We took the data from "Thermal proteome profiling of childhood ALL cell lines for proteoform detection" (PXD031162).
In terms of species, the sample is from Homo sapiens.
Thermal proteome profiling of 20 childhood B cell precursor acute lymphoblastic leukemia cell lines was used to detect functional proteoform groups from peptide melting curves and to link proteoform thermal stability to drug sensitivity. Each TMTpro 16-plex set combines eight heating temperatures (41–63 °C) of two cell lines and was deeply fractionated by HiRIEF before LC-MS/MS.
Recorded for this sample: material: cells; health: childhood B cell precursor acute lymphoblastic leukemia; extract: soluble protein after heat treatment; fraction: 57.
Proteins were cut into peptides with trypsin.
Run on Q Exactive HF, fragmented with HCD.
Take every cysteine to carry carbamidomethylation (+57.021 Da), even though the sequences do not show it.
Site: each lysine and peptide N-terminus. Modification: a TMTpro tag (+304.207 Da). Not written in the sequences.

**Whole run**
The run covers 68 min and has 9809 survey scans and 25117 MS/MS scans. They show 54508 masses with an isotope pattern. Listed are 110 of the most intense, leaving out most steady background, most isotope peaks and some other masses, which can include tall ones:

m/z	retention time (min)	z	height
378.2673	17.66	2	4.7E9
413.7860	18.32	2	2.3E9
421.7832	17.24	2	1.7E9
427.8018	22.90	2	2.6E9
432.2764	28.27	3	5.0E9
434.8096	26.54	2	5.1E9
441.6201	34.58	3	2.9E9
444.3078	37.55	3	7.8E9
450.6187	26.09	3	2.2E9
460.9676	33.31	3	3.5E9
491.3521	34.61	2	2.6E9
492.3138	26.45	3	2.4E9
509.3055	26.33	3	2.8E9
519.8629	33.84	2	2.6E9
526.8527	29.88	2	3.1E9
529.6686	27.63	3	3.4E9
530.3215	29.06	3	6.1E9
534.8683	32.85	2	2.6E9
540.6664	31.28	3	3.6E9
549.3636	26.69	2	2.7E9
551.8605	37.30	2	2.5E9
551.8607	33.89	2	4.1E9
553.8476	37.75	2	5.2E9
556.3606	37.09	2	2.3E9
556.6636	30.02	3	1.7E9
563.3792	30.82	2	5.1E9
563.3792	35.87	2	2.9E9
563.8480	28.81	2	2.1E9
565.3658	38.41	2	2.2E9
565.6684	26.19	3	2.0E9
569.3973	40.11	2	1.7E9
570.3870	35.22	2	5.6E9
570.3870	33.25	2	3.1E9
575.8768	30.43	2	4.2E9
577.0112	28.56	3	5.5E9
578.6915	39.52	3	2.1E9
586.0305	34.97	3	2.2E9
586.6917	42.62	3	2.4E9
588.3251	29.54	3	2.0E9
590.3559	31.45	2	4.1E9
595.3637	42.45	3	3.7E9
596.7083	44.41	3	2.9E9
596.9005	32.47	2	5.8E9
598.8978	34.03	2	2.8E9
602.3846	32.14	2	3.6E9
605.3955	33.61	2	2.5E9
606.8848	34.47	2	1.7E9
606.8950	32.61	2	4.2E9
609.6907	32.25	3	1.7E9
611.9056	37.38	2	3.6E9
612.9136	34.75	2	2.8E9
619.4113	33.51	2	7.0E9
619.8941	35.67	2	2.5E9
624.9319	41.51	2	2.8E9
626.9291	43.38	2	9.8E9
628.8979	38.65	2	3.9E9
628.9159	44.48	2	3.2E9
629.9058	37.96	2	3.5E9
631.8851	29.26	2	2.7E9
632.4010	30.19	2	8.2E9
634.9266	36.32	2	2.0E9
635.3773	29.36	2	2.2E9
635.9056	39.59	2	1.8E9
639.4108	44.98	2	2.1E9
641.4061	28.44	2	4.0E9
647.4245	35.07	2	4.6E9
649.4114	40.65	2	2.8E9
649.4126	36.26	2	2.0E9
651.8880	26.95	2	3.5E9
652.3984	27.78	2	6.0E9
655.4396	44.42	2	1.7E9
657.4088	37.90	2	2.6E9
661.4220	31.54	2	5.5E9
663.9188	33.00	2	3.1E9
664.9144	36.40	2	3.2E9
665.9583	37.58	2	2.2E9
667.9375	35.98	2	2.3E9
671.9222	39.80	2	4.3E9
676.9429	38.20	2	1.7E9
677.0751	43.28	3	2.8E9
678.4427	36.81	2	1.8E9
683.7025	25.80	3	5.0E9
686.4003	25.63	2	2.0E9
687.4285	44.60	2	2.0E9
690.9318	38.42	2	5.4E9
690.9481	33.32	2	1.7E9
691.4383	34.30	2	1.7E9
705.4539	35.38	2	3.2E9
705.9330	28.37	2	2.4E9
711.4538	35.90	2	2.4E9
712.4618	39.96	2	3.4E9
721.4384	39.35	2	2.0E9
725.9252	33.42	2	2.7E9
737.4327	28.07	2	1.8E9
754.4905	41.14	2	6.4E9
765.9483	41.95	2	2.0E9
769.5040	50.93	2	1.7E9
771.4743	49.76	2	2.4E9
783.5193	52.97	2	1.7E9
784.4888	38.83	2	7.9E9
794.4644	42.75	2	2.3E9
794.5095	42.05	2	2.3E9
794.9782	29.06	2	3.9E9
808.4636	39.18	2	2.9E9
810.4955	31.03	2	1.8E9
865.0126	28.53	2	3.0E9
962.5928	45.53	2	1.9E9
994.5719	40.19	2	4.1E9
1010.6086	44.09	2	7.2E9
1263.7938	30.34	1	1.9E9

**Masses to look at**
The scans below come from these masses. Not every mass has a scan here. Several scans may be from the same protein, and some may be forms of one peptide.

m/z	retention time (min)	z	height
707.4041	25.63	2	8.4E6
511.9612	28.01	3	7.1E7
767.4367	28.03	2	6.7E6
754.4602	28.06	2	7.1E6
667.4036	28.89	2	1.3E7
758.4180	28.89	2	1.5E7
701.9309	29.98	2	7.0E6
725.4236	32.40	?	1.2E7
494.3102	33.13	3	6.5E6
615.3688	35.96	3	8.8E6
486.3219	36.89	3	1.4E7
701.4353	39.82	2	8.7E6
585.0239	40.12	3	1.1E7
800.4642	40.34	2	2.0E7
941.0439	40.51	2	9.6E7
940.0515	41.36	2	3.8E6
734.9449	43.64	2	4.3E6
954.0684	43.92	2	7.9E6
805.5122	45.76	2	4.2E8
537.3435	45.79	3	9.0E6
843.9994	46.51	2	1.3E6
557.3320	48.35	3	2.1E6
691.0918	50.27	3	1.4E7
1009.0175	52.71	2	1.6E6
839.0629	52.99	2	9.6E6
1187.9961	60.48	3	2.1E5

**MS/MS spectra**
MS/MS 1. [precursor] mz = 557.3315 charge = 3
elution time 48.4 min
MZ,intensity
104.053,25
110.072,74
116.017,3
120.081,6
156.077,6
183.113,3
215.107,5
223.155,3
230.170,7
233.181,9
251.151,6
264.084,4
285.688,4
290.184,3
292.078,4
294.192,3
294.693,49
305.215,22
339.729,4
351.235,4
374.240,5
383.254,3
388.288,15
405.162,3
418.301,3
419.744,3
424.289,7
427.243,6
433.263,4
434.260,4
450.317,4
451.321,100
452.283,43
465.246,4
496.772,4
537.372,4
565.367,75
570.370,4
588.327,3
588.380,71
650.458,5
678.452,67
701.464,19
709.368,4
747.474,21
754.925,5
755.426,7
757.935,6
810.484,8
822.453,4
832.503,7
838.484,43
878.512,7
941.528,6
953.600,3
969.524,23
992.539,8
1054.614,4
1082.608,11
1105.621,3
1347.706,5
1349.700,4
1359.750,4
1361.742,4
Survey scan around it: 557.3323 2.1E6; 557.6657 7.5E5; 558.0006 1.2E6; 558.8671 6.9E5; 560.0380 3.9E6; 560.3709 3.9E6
Annotation:
104.053 → M immonium
110.072 → H immonium
120.081 → F immonium
223.155 → int(LH-CO)
251.151 → int(LH)
264.084 → int(CM-CO)
292.078 → int(CM)
294.693 → y(2)^2
305.215 → cleaved tag
351.235 → y(3)^2
405.162 → int(ICM)
424.289 → a(1)
451.321 → y(1)
452.283 → b(1)
496.772 → y(5)^2
537.372 → a(2)
565.367 → b(2)
570.370 → y(2)-H2O
588.380 → y(2)
650.458 → a(3)
678.452 → b(3)
701.464 → y(3)
810.484 → a(4)
832.503 → y(4)
838.484 → b(4)
941.528 → a(5)
969.524 → b(5)
992.539 → y(5)
1054.614 → a(6)
1082.608 → b(6)
1105.621 → y(6)
First choice: FLICMLHK
Posterior probability: 99%

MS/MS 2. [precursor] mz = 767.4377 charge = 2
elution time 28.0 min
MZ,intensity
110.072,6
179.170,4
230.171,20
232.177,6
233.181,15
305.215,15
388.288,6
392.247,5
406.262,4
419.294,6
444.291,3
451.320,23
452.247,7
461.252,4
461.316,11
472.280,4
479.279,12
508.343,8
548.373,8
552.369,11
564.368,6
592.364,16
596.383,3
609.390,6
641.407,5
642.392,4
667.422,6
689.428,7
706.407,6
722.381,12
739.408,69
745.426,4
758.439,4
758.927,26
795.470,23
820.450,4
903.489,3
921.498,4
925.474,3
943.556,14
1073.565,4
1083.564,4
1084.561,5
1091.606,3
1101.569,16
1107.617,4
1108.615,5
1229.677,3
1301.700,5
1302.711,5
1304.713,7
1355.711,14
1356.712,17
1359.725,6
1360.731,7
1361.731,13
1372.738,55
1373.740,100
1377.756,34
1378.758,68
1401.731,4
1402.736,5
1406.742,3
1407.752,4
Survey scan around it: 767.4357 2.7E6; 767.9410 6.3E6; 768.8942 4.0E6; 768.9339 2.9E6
Annotation:
305.215 → cleaved tag
451.320 → y(1)
461.316 → b(1)
508.343 → y(2)
592.364 → y(3)-NH3
596.383 → a(2)
609.390 → y(3)
722.381 → b(3)-NH3
739.408 → b(3)
758.439 → p-H2O^2
758.927 → p-NH3^2
795.470 → y(4)
1073.565 → y(6)
1083.564 → b(6)
1084.561 → b(6) M+1
First choice: RYDWTGK
Posterior probability: 98%

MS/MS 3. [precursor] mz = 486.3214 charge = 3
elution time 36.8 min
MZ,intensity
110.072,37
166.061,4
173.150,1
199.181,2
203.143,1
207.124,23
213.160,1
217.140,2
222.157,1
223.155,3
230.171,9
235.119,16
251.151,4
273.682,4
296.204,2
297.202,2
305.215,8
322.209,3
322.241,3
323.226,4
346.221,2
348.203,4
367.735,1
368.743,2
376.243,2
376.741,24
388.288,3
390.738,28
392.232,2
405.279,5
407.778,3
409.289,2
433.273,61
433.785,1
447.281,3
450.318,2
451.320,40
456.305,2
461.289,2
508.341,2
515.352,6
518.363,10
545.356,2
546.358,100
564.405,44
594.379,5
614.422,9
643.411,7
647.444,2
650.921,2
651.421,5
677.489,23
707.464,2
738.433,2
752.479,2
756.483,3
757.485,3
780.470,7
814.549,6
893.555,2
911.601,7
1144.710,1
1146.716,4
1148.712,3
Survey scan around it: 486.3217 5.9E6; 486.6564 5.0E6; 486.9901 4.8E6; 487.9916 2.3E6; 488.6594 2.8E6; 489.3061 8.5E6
Annotation:
305.215 → cleaved tag
405.279 → a(2)
433.273 → b(2)
451.320 → y(1)
518.363 → a(3)
546.358 → b(3)
564.405 → y(2)
677.489 → y(3)
First choice: AGISFIIK
Posterior probability: 90%

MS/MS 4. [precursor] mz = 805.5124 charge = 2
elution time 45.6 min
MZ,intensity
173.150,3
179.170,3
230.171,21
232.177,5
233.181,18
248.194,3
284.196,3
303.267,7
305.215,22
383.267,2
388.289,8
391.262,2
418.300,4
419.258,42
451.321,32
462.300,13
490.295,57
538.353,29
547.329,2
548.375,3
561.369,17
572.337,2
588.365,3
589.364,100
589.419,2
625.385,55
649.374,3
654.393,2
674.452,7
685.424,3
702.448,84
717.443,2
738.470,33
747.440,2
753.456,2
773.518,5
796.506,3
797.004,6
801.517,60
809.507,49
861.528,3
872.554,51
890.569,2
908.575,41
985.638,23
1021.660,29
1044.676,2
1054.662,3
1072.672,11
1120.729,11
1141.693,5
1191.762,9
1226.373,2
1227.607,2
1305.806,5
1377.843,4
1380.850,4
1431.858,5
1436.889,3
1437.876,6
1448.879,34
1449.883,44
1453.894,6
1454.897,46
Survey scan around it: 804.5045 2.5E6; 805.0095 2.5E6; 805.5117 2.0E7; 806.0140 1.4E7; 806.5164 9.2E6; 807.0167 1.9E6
Annotation:
284.196 → int(AVI)
305.215 → cleaved tag
383.267 → int(AVIV)
391.262 → a(1)
419.258 → b(1)
451.321 → y(1)
462.300 → a(2)
490.295 → b(2)
538.353 → y(2)
561.369 → a(3)
572.337 → b(3)-NH3
589.364 → b(3)
625.385 → y(3)
674.452 → a(4)
685.424 → b(4)-NH3
702.448 → b(4)
738.470 → y(4)
773.518 → a(5)
796.506 → p-H2O^2
797.004 → p-NH3^2
801.517 → b(5)
809.507 → y(5)
872.554 → b(6)
890.569 → y(6)-H2O
908.575 → y(6)
985.638 → b(7)
1021.660 → y(7)
1044.676 → a(8)
1054.662 → b(8)-H2O
1072.672 → b(8)
1120.729 → y(8)
1141.693 → b(9)-H2O
1191.762 → y(9)
First choice: NAVIVALSSK
Posterior probability: 99%

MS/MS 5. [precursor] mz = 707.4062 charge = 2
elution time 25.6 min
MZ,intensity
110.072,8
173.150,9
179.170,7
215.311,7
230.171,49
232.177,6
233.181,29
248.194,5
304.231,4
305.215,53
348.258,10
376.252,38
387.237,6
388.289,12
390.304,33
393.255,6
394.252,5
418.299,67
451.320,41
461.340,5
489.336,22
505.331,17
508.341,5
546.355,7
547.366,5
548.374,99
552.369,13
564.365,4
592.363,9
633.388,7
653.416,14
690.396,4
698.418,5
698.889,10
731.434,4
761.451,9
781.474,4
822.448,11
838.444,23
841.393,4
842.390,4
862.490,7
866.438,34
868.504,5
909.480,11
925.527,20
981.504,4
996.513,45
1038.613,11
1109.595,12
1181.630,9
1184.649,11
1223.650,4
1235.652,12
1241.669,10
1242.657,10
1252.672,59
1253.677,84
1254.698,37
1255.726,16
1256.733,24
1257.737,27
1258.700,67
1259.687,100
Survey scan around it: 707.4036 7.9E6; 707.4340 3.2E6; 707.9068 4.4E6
Annotation:
305.215 → cleaved tag
390.304 → a(1)
418.299 → b(1)
451.320 → y(1)
505.331 → b(2)
548.374 → y(2)
564.365 → a(3)
592.363 → b(3)
690.396 → y(3)-H2O
698.889 → p-NH3^2
822.448 → y(4)
838.444 → a(5)
866.438 → b(5)
909.480 → y(5)
996.513 → y(6)
First choice: ISSNCPK
Posterior probability: 90%

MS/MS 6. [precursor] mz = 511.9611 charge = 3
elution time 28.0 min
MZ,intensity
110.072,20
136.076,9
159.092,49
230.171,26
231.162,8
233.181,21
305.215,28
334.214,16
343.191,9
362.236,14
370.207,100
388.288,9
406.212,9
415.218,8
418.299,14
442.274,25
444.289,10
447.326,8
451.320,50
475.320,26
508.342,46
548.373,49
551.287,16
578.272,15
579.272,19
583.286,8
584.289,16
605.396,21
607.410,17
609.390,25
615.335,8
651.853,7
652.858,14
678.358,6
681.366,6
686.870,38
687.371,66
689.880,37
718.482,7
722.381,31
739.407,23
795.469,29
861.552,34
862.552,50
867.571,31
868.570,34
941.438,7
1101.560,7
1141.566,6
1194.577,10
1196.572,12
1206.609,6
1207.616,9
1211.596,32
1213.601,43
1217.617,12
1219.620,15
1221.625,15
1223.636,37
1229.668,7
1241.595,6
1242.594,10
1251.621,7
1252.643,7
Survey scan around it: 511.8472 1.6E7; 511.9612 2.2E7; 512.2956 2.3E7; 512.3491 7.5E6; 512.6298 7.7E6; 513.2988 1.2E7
The same neutral mass as scan 2, at another charge and at about the same time. Recurring here: that scan's b(3), y(1), y(2), y(3) and y(4).
Annotation:
136.076 → Y immonium
159.092 → W immonium
231.162 → b(1)^2
305.215 → cleaved tag
370.207 → b(3)^2
451.320 → y(1)
508.342 → y(2)
609.390 → y(3)
722.381 → b(3)-NH3
739.407 → b(3)
795.469 → y(4)
First choice: RYDWTGK
Posterior probability: 99%

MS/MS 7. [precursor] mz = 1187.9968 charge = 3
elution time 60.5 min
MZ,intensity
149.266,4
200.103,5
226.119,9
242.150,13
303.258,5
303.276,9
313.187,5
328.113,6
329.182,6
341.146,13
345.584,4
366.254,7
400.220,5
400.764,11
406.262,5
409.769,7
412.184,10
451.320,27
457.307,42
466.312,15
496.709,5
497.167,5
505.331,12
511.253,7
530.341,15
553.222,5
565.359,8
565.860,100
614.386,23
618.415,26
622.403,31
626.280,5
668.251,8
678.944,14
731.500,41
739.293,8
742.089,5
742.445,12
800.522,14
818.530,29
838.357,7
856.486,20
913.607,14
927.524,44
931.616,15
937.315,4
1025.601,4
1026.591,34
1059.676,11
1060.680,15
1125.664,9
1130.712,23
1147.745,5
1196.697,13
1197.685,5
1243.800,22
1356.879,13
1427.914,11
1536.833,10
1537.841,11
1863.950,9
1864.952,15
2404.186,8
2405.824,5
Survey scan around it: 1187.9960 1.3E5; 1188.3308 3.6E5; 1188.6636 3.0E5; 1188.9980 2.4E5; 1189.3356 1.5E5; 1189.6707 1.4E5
Annotation:
200.103 → int(QA)
226.119 → int(PQ)
242.150 → int(LQ)
313.187 → int(LQA)
328.113 → int(PDD)
329.182 → int(SLQ)
341.146 → int(DPQ)
400.220 → int(SLQA)
406.262 → b(1)
412.184 → int(PQDA)
451.320 → y(1)
505.331 → b(2)
511.253 → int(PQDAV)
553.222 → int(PDDPQ)
614.386 → y(2)
618.415 → b(3)
668.251 → int(PDDPQD)
731.500 → b(4)
742.445 → y(3)
800.522 → b(5)-H2O
818.530 → b(5)
856.486 → y(4)
913.607 → b(6)-H2O
927.524 → y(5)
931.616 → b(6)
1026.591 → y(6)
1059.676 → b(7)
1125.664 → y(7)
1130.712 → b(8)
1196.697 → y(8)
1243.800 → b(9)
1356.879 → b(10)
1427.914 → b(11)
1536.833 → y(11)
1537.841 → y(11) M+1
1863.950 → y(14)
1864.952 → y(14) M+1
First choice: TVLLSLQALLAAAEPDDPQDAVVANQYK
Posterior probability: 99%

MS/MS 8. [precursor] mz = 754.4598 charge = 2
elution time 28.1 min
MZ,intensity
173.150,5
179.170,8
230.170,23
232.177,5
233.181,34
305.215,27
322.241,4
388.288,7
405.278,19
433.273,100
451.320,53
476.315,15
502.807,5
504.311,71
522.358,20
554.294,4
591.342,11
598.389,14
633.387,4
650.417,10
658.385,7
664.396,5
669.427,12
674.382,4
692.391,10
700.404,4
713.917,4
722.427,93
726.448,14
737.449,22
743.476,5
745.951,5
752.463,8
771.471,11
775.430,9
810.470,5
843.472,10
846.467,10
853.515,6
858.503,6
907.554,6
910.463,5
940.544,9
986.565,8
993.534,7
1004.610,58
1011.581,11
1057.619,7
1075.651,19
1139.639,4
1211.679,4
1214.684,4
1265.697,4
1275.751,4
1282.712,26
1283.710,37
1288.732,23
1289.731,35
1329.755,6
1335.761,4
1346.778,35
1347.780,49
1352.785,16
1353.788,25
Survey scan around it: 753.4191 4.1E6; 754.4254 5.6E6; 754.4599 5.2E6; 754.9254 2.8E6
Annotation:
305.215 → cleaved tag
405.278 → a(1)
433.273 → b(1)
451.320 → y(1)
476.315 → a(2)
502.807 → y(7)^2
504.311 → b(2)
522.358 → y(2)
554.294 → int(PGLSQA)
633.387 → y(3)-NH3
650.417 → y(3)
658.385 → b(4)
737.449 → y(4)
743.476 → a(5)
745.951 → p-NH3^2
771.471 → b(5)
858.503 → b(6)
907.554 → y(6)
986.565 → b(7)
1004.610 → y(7)
1075.651 → y(8)
First choice: QAPGLSQAK
Posterior probability: 99%

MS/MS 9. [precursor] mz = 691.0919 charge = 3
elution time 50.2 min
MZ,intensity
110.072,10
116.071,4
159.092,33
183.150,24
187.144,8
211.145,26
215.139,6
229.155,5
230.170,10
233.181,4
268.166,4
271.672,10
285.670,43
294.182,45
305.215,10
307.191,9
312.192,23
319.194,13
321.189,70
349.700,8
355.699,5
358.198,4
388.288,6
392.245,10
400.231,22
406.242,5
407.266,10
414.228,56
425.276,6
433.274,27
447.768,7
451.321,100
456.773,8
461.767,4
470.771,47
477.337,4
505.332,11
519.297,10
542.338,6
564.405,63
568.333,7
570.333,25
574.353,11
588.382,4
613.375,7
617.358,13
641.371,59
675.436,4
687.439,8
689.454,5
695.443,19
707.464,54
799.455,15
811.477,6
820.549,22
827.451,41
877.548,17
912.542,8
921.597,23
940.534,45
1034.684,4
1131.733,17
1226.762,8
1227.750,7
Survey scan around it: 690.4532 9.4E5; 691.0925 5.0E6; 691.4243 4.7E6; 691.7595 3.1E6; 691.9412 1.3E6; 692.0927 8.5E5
Annotation:
110.072 → H immonium
159.092 → W immonium
183.150 → int(LP-CO)
187.144 → int(LT-CO)
211.145 → int(LP)
215.139 → int(LT)
285.670 → b(2)^2
294.182 → int(PLT-H2O)
305.215 → cleaved tag
312.192 → int(PLT)
321.189 → b(3)^2
358.198 → int(TIE(me))
414.228 → b(4)^2
425.276 → int(LPLT)
433.274 → b(1)
451.321 → y(1)
461.767 → b(5)-H2O^2
470.771 → b(5)^2
519.297 → b(6)^2
542.338 → a(2)
564.405 → y(2)
568.333 → int(PLTIE(me))
570.333 → b(2)
613.375 → a(3)
617.358 → b(8)-H2O^2
641.371 → b(3)
689.454 → y(3)-H2O
707.464 → y(3)
799.455 → a(4)
820.549 → y(4)
827.451 → b(4)
912.542 → a(5)
921.597 → y(5)
940.534 → b(5)
1034.684 → y(6)
1131.733 → y(7)
First choice: QHAWLPLTIE(me)IK
Posterior probability: 90%

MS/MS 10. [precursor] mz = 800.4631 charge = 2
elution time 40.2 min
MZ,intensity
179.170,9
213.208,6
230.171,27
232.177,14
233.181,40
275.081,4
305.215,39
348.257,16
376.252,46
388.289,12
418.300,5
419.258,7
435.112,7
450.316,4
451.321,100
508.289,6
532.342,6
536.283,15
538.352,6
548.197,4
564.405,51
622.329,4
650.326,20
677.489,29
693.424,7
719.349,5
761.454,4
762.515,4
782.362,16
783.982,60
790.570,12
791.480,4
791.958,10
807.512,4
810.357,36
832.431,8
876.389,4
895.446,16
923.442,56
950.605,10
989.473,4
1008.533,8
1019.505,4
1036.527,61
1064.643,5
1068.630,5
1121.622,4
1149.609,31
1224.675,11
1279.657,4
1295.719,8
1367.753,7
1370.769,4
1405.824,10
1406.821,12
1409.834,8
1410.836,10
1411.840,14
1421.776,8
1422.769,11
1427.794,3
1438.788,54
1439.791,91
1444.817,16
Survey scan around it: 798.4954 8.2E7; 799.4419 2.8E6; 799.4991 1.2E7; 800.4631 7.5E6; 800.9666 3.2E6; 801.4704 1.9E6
Annotation:
275.081 → int(CN)
305.215 → cleaved tag
348.257 → a(1)
376.252 → b(1)
435.112 → int(CNC)
451.321 → y(1)
508.289 → a(2)
536.283 → b(2)
548.197 → int(CNCL)
564.405 → y(2)
622.329 → a(3)
650.326 → b(3)
677.489 → y(3)
782.362 → a(4)
790.570 → y(4)
791.958 → p-NH3^2
810.357 → b(4)
895.446 → a(5)
923.442 → b(5)
950.605 → y(5)
1008.533 → a(6)
1019.505 → b(6)-NH3
1036.527 → b(6)
1064.643 → y(6)
1121.622 → a(7)
1149.609 → b(7)
1224.675 → y(7)
First choice: ACNCLLLK
Posterior probability: 99%

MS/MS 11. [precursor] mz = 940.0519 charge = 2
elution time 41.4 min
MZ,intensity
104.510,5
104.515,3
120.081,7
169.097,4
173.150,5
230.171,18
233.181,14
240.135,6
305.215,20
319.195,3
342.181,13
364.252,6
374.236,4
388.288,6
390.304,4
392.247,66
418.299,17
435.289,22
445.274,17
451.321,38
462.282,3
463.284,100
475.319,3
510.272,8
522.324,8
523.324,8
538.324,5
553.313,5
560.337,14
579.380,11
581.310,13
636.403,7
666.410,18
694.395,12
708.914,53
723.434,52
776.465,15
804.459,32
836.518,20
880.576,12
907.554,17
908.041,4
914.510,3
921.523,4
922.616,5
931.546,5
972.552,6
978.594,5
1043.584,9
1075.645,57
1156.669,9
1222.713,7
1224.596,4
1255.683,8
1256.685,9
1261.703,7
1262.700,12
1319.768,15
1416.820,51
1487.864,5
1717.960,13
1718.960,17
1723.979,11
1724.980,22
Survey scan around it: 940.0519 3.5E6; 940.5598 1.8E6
Annotation:
120.081 → F immonium
169.097 → int(AP)
240.135 → int(PAA)
305.215 → cleaved tag
342.181 → int(PPF)
364.252 → a(1)
392.247 → b(1)
435.289 → a(2)
445.274 → b(2)-H2O
451.321 → y(1)
463.284 → b(2)
510.272 → int(PPFPA)
538.324 → y(8)^2
560.337 → b(3)
579.380 → y(2)
581.310 → int(PPFPAA)
666.410 → y(3)
708.914 → y(11)^2
723.434 → y(4)
776.465 → a(5)
804.459 → b(5)
836.518 → y(5)
907.554 → y(6)
931.546 → p-NH3^2
972.552 → b(7)
978.594 → y(7)
1043.584 → b(8)
1075.645 → y(8)
1156.669 → b(9)
1222.713 → y(9)
1319.768 → y(10)
1416.820 → y(11)
1487.864 → y(12)
First choice: SAPPFPAAIGSQK
Posterior probability: 99%

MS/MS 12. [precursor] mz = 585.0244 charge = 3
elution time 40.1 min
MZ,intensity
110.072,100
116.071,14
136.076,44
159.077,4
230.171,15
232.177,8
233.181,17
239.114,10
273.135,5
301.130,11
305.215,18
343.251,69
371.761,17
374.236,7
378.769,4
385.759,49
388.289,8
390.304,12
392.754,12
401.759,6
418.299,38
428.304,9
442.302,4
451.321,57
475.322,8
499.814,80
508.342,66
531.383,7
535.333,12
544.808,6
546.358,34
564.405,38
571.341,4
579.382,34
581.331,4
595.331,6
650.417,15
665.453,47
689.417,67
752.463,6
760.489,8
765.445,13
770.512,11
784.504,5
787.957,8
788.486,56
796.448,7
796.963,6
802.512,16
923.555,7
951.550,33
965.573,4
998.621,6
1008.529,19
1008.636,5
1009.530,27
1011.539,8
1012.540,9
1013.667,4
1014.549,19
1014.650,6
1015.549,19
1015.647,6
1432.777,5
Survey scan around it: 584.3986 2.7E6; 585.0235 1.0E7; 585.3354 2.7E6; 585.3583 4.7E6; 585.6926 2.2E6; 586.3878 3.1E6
Annotation:
110.072 → H immonium
136.076 → Y immonium
239.114 → int(HT)
273.135 → int(YH-CO)
301.130 → int(YH)
305.215 → cleaved tag
390.304 → a(1)
392.754 → y(4)-H2O^2
401.759 → y(4)^2
418.299 → b(1)
451.321 → y(1)
475.322 → b(2)
544.808 → b(7)^2
546.358 → b(3)
564.405 → y(2)
595.331 → b(8)^2
665.453 → y(3)
689.417 → b(4)
760.489 → a(5)
784.504 → y(4)-H2O
788.486 → b(5)
802.512 → y(4)
923.555 → a(6)
951.550 → b(6)
965.573 → y(5)
First choice: LGAE(me)VYHTLK
Posterior probability: 90%

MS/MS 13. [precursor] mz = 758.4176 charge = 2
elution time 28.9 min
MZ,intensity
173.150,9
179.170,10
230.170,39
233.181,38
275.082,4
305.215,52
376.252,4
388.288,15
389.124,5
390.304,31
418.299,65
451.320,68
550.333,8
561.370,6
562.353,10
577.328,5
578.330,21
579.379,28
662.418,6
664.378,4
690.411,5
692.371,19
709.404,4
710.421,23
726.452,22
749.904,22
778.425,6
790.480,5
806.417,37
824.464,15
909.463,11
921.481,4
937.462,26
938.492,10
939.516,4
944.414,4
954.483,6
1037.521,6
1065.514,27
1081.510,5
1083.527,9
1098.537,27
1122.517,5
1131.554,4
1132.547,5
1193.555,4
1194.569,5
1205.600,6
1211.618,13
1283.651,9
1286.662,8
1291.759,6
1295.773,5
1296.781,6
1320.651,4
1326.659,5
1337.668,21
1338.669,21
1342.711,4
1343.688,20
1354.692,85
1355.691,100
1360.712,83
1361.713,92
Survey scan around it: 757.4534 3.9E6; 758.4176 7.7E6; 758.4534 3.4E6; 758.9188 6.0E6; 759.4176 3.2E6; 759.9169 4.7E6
Annotation:
305.215 → cleaved tag
389.124 → int(CNN)
390.304 → a(1)
418.299 → b(1)
451.320 → y(1)
550.333 → a(2)
561.370 → y(2)-H2O
562.353 → y(2)-NH3
578.330 → b(2)
579.379 → y(2)
664.378 → a(3)
692.371 → b(3)
710.421 → y(3)
749.904 → p-NH3^2
778.425 → a(4)
806.417 → b(4)
824.464 → y(4)
909.463 → a(5)
921.481 → y(5)-NH3
937.462 → b(5)
1037.521 → a(6)
1065.514 → b(6)
1081.510 → y(6)-NH3
1098.537 → y(6)
First choice: LCNNMQK
Posterior probability: 99%

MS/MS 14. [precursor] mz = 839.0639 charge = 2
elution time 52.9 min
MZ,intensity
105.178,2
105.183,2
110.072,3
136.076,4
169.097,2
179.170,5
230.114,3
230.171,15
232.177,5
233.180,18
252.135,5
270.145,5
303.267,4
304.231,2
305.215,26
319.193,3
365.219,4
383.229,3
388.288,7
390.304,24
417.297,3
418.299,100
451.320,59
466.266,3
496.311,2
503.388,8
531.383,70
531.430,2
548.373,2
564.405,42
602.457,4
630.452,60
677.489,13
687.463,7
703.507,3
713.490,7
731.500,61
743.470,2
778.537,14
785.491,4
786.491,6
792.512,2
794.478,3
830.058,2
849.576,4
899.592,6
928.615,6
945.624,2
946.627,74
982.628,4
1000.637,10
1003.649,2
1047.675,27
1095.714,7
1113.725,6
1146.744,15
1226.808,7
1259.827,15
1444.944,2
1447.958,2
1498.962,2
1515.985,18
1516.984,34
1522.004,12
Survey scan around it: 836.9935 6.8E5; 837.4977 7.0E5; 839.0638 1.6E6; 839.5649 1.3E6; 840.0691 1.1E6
Annotation:
169.097 → int(PA)
252.135 → int(TPA-H2O)
270.145 → int(TPA)
305.215 → cleaved tag
383.229 → int(PATI)
390.304 → a(1)
418.299 → b(1)
451.320 → y(1)
496.311 → int(PATIL)
503.388 → a(2)
531.383 → b(2)
564.405 → y(2)
602.457 → a(3)
630.452 → b(3)
677.489 → y(3)
703.507 → a(4)
713.490 → b(4)-H2O
731.500 → b(4)
778.537 → y(4)
830.058 → p-H2O^2
849.576 → y(5)
899.592 → b(6)
928.615 → y(6)-H2O
946.627 → y(6)
982.628 → b(7)-H2O
1000.637 → b(7)
1047.675 → y(7)
1095.714 → b(8)-H2O
1113.725 → b(8)
1146.744 → y(8)
1226.808 → b(9)
1259.827 → y(9)
First choice: LIVTPATILK
Posterior probability: 99%

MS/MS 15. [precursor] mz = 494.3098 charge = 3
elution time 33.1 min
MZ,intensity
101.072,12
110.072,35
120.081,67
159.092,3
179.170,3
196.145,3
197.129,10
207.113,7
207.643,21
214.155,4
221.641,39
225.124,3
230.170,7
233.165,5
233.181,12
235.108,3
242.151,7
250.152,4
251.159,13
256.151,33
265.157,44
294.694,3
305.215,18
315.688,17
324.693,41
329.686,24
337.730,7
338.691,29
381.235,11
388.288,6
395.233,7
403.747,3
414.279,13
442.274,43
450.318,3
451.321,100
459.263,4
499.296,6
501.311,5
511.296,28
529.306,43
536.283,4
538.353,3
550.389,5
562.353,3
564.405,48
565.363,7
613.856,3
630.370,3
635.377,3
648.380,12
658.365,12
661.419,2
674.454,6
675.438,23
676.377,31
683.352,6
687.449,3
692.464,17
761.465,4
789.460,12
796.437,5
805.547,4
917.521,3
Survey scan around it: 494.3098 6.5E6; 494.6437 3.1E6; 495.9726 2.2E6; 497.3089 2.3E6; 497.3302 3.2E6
Annotation:
101.072 → Q immonium
110.072 → H immonium
120.081 → F immonium
207.113 → int(SF-CO)
214.155 → int(IQ-CO)
221.641 → b(1)^2
235.108 → int(SF)
242.151 → int(IQ)
256.151 → b(2)-H2O^2
265.157 → b(2)^2
305.215 → cleaved tag
329.686 → b(3)-H2O^2
338.691 → b(3)^2
395.233 → b(4)^2
414.279 → a(1)
442.274 → b(1)
451.321 → y(1)
459.263 → b(5)^2
501.311 → a(2)
511.296 → b(2)-H2O
529.306 → b(2)
564.405 → y(2)
648.380 → a(3)
658.365 → b(3)-H2O
674.454 → y(3)-H2O
675.438 → y(3)-NH3
676.377 → b(3)
692.464 → y(3)
761.465 → a(4)
789.460 → b(4)
805.547 → y(4)
917.521 → b(5)
First choice: HSFIQIK
Posterior probability: 99%

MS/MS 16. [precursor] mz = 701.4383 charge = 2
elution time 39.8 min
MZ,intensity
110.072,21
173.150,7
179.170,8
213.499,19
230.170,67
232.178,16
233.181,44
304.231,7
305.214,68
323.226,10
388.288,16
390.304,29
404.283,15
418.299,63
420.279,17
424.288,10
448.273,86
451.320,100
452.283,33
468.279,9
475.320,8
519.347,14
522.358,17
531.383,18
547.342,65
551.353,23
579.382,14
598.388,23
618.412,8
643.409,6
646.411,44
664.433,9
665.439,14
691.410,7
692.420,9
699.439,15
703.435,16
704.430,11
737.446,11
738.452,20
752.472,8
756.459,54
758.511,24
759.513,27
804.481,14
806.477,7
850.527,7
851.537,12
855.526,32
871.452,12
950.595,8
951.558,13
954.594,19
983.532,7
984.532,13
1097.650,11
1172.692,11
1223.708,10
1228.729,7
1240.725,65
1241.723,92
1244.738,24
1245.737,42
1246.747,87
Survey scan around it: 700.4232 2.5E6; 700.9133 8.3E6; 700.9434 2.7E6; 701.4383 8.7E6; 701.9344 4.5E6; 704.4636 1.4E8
Annotation:
305.214 → cleaved tag
420.279 → a(1)
448.273 → b(1)
451.320 → y(1)
519.347 → a(2)
547.342 → b(2)
598.388 → y(2)
618.412 → a(3)
646.411 → b(3)
699.439 → y(3)
703.435 → b(4)
738.452 → y(4)-H2O
756.459 → y(4)
804.481 → b(5)
855.526 → y(5)
954.594 → y(6)
First choice: E(me)VVGTFK
Posterior probability: 90%

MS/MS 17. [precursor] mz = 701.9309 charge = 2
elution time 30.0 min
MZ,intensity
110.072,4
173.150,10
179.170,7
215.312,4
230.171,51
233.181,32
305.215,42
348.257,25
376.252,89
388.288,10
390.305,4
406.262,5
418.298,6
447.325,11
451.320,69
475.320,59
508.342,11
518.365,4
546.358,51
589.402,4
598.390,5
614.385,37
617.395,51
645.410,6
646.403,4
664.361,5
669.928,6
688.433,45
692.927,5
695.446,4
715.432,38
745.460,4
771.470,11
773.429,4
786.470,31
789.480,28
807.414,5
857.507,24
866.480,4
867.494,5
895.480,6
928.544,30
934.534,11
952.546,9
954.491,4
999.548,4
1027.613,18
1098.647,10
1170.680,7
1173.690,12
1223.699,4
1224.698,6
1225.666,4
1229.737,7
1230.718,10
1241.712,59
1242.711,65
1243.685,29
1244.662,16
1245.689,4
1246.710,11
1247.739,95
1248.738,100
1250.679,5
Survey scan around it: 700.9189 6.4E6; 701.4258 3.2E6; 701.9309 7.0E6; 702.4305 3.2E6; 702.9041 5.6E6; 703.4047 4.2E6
Annotation:
305.215 → cleaved tag
348.257 → a(1)
376.252 → b(1)
447.325 → a(2)
451.320 → y(1)
475.320 → b(2)
518.365 → a(3)
546.358 → b(3)
589.402 → a(4)
614.385 → y(2)
617.395 → b(4)
688.433 → b(5)
692.927 → p-H2O^2
715.432 → y(3)
771.470 → b(6)-H2O
786.470 → y(4)
789.480 → b(6)
857.507 → y(5)
928.544 → y(6)
934.534 → b(7)-H2O
952.546 → b(7)
1027.613 → y(7)
First choice: AVAAATYK
Posterior probability: 99%

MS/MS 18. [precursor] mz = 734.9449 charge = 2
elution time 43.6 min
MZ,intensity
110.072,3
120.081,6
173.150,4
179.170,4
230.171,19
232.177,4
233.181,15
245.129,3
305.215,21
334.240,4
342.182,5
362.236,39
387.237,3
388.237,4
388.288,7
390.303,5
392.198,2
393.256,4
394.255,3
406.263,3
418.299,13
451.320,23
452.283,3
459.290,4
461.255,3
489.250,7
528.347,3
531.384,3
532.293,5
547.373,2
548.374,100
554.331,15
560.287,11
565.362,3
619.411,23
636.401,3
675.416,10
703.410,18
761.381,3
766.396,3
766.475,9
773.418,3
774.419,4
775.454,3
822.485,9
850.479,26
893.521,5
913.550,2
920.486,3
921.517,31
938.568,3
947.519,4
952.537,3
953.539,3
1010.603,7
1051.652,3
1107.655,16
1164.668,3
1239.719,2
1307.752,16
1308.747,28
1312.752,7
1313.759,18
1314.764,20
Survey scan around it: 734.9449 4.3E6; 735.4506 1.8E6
Annotation:
120.081 → F immonium
245.129 → int(PF)
305.215 → cleaved tag
334.240 → a(1)
342.182 → int(PPF)
362.236 → b(1)
392.198 → int(PFF)
451.320 → y(1)
459.290 → b(2)
489.250 → int(PPFF)
528.347 → a(3)
548.374 → y(2)
554.331 → y(7)^2
560.287 → int(PPFFA)
619.411 → y(3)
675.416 → a(4)
703.410 → b(4)
766.475 → y(4)
822.485 → a(5)
850.479 → b(5)
893.521 → a(6)
913.550 → y(5)
921.517 → b(6)
1010.603 → y(6)
1107.655 → y(7)
First choice: GPPFFAPK
Posterior probability: 99%

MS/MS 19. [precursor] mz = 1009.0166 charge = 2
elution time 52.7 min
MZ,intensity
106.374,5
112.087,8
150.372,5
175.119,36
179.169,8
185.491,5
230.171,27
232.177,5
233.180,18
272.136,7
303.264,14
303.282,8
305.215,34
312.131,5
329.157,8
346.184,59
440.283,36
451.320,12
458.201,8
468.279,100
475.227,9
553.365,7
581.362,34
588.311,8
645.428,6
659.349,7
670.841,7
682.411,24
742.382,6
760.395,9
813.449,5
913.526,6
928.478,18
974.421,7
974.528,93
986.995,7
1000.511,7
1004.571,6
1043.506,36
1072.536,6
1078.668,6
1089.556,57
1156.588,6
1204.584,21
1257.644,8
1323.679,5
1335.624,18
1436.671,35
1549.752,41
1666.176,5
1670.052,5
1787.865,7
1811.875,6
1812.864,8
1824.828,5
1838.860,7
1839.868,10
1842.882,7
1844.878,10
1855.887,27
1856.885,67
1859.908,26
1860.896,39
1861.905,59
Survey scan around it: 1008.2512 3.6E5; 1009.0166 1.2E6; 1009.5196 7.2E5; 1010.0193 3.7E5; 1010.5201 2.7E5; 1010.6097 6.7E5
Annotation:
112.087 → R-NH3 immonium
175.119 → y(1)
272.136 → y(2)-NH3
305.215 → cleaved tag
329.157 → y(3)-NH3
346.184 → y(3)
440.283 → a(1)
458.201 → y(4)-NH3
468.279 → b(1)
475.227 → y(4)
553.365 → a(2)
581.362 → b(2)
588.311 → y(5)
659.349 → y(6)
682.411 → b(3)
742.382 → y(7)-H2O
760.395 → y(7)
813.449 → b(4)
928.478 → b(5)
974.528 → y(9)
1000.511 → p-NH3^2
1043.506 → b(6)
1072.536 → y(10)-NH3
1089.556 → y(10)
1156.588 → b(7)
1204.584 → y(11)
1257.644 → b(8)
1335.624 → y(12)
1436.671 → y(13)
1549.752 → y(14)
First choice: YLTMDDLTTALEGNR
Posterior probability: 99%

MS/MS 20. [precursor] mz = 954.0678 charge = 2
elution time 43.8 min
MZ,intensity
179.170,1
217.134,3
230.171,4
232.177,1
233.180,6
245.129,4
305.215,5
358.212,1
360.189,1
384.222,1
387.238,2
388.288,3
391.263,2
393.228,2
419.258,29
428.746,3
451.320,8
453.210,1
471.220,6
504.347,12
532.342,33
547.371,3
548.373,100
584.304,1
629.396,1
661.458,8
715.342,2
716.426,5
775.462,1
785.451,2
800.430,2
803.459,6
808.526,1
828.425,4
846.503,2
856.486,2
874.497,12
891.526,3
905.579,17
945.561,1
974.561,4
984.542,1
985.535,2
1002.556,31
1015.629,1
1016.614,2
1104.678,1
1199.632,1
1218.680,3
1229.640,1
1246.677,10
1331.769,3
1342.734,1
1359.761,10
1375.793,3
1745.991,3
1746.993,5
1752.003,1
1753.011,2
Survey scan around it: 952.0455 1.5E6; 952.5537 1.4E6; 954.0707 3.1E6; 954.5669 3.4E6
Annotation:
217.134 → int(PF-CO)
245.129 → int(PF)
305.215 → cleaved tag
358.212 → int(PFI)
391.263 → a(1)
419.258 → b(1)
451.320 → y(1)
471.220 → int(PSSAQ)
504.347 → a(2)
532.342 → b(2)
548.373 → y(2)
629.396 → b(3)
661.458 → y(3)
716.426 → b(4)
775.462 → a(5)
785.451 → b(5)-H2O
803.459 → b(5)
808.526 → y(4)
846.503 → a(6)
856.486 → b(6)-H2O
874.497 → b(6)
905.579 → y(5)
945.561 → p-NH3^2
974.561 → a(7)
984.542 → b(7)-H2O
985.535 → b(7)-NH3
1002.556 → b(7)
1016.614 → y(6)-NH3
1104.678 → y(7)
1218.680 → a(9)
1229.640 → b(9)-NH3
1246.677 → b(9)
1331.769 → a(10)
1342.734 → b(10)-NH3
1359.761 → b(10)
1375.793 → y(10)
First choice: NLPSSAQPFIPK
Posterior probability: 99%

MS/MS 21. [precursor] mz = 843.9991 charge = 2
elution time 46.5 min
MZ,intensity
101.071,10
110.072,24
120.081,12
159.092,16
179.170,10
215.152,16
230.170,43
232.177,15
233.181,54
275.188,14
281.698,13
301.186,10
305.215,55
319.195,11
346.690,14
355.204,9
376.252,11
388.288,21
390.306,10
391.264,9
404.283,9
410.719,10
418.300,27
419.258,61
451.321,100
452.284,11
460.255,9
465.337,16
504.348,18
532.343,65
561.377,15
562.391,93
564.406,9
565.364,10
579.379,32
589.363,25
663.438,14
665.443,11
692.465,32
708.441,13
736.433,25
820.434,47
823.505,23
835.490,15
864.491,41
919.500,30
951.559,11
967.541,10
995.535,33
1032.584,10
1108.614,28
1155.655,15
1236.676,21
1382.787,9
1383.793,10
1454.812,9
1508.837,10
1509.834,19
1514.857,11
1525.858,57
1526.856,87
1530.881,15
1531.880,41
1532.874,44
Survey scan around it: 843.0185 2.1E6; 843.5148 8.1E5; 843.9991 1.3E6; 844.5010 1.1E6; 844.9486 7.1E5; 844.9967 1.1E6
Annotation:
101.071 → Q immonium
120.081 → F immonium
305.215 → cleaved tag
391.264 → a(1)
419.258 → b(1)
451.321 → y(1)
504.348 → a(2)
532.343 → b(2)
579.379 → y(2)
589.363 → b(3)
692.465 → y(3)
708.441 → a(4)
736.433 → b(4)
823.505 → y(4)
835.490 → p-NH3^2
864.491 → b(5)
951.559 → y(5)
967.541 → a(6)
995.535 → b(6)
1108.614 → b(7)
1155.655 → y(7)
1236.676 → b(8)
First choice: NLGFQMLQK
Posterior probability: 99%

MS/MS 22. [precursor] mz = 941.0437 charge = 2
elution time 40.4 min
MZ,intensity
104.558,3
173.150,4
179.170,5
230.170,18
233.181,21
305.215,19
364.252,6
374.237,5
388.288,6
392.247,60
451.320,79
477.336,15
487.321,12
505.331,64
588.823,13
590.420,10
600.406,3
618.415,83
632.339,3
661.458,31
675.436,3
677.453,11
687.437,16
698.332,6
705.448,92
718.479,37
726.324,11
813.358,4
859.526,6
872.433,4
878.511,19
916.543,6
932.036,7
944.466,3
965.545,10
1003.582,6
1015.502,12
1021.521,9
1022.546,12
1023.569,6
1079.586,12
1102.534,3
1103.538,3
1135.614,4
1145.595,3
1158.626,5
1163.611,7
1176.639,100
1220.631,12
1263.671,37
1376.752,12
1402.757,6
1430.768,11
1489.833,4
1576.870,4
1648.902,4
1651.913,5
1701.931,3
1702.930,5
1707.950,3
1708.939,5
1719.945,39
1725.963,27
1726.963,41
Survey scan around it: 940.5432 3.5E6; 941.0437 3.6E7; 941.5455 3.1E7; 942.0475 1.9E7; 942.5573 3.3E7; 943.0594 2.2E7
Annotation:
305.215 → cleaved tag
364.252 → a(1)
392.247 → b(1)
451.320 → y(1)
477.336 → a(2)
487.321 → b(2)-H2O
505.331 → b(2)
588.823 → y(9)^2
590.420 → a(3)
600.406 → b(3)-H2O
618.415 → b(3)
632.339 → y(10)^2
661.458 → y(3)
677.453 → a(4)
687.437 → b(4)-H2O
705.448 → b(4)
718.479 → y(4)
859.526 → b(6)
878.511 → y(5)
916.543 → b(7)
932.036 → p-H2O^2
965.545 → y(6)
1003.582 → b(8)
1079.586 → y(8)
1135.614 → a(9)
1145.595 → b(9)-H2O
1158.626 → y(9)-H2O
1163.611 → b(9)
1176.639 → y(9)
1220.631 → b(10)
1263.671 → y(10)
1376.752 → y(11)
1430.768 → b(12)
1489.833 → y(12)
First choice: SILSPGGSCGPIK
Posterior probability: 99%

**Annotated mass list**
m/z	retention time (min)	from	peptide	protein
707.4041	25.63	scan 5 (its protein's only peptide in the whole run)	ISSNCPK	ARAF (rests on one peptide)
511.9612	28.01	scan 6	RYDWTGK	FXN
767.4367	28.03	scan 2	RYDWTGK	FXN
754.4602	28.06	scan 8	QAPGLSQAK	SUGP2
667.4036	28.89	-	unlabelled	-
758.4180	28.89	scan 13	LCNNMQK	SART3
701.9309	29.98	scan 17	AVAAATYK	SART3
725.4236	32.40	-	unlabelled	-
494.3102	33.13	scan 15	HSFIQIK	IFI16
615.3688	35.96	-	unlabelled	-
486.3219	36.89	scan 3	AGISFIIK	GTF2I
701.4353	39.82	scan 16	E(me)VVGTFK	BCAT1
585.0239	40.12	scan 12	LGAE(me)VYHTLK	ENO2
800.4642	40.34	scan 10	ACNCLLLK	ENO2 (or a close relative)
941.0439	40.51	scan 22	SILSPGGSCGPIK	GTF2I
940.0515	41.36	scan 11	SAPPFPAAIGSQK	PSD3
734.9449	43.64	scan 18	GPPFFAPK	RPRD2
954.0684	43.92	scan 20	NLPSSAQPFIPK	RPRD2
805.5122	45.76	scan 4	NAVIVALSSK	UBE2K
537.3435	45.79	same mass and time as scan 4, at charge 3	NAVIVALSSK	UBE2K
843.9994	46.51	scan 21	NLGFQMLQK	SUGP2
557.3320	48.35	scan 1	FLICMLHK	SMARCA5 (or a close relative)
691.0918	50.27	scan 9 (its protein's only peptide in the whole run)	QHAWLPLTIE(me)IK	TCL1A (rests on one peptide)
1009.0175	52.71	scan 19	YLTMDDLTTALEGNR	BCAT1
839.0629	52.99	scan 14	LIVTPATILK	BCAT1
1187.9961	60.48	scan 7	TVLLSLQALLAAAEPDDPQDAVVANQYK	UBE2K

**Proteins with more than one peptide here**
- Scans 3 and 22: 2 peptides of General transcription factor II-I (GTF2I, P78347). These scans cover residues 178-185 and 207-219 of its 998 residues.
- Scans 4 and 7: 2 peptides of Ubiquitin-conjugating enzyme E2 K (UBE2K, P61086). These scans cover residues 108-135 and 177-186 of its 200 residues.
- Scans 8 and 21: 2 peptides of SURP and G-patch domain-containing protein 2 (SUGP2, Q8IX01). These scans cover residues 716-724 and 1013-1021 of its 1082 residues.
- Scans 10 and 12: 2 peptides of Gamma-enolase (ENO2, P09104). These scans cover residues 184-193 and 336-343 of its 434 residues. 1 of the peptides could also come from a close relative.
- Scans 13 and 17: 2 peptides of Spliceosome associated factor 3, U4/U6 recycling protein (SART3, Q15020). These scans cover residues 42-49 and 485-491 of its 963 residues.
- Scans 14, 16 and 19: 3 peptides of Branched-chain-amino-acid aminotransferase, cytosolic (BCAT1, P54687). These scans cover residues 20-26, 30-39 and 310-324 of its 386 residues.
- Scans 18 and 20: 2 peptides of Regulation of nuclear pre-mRNA domain-containing protein 2 (RPRD2, Q5VT52). These scans cover residues 577-588 and 1446-1453 of its 1461 residues.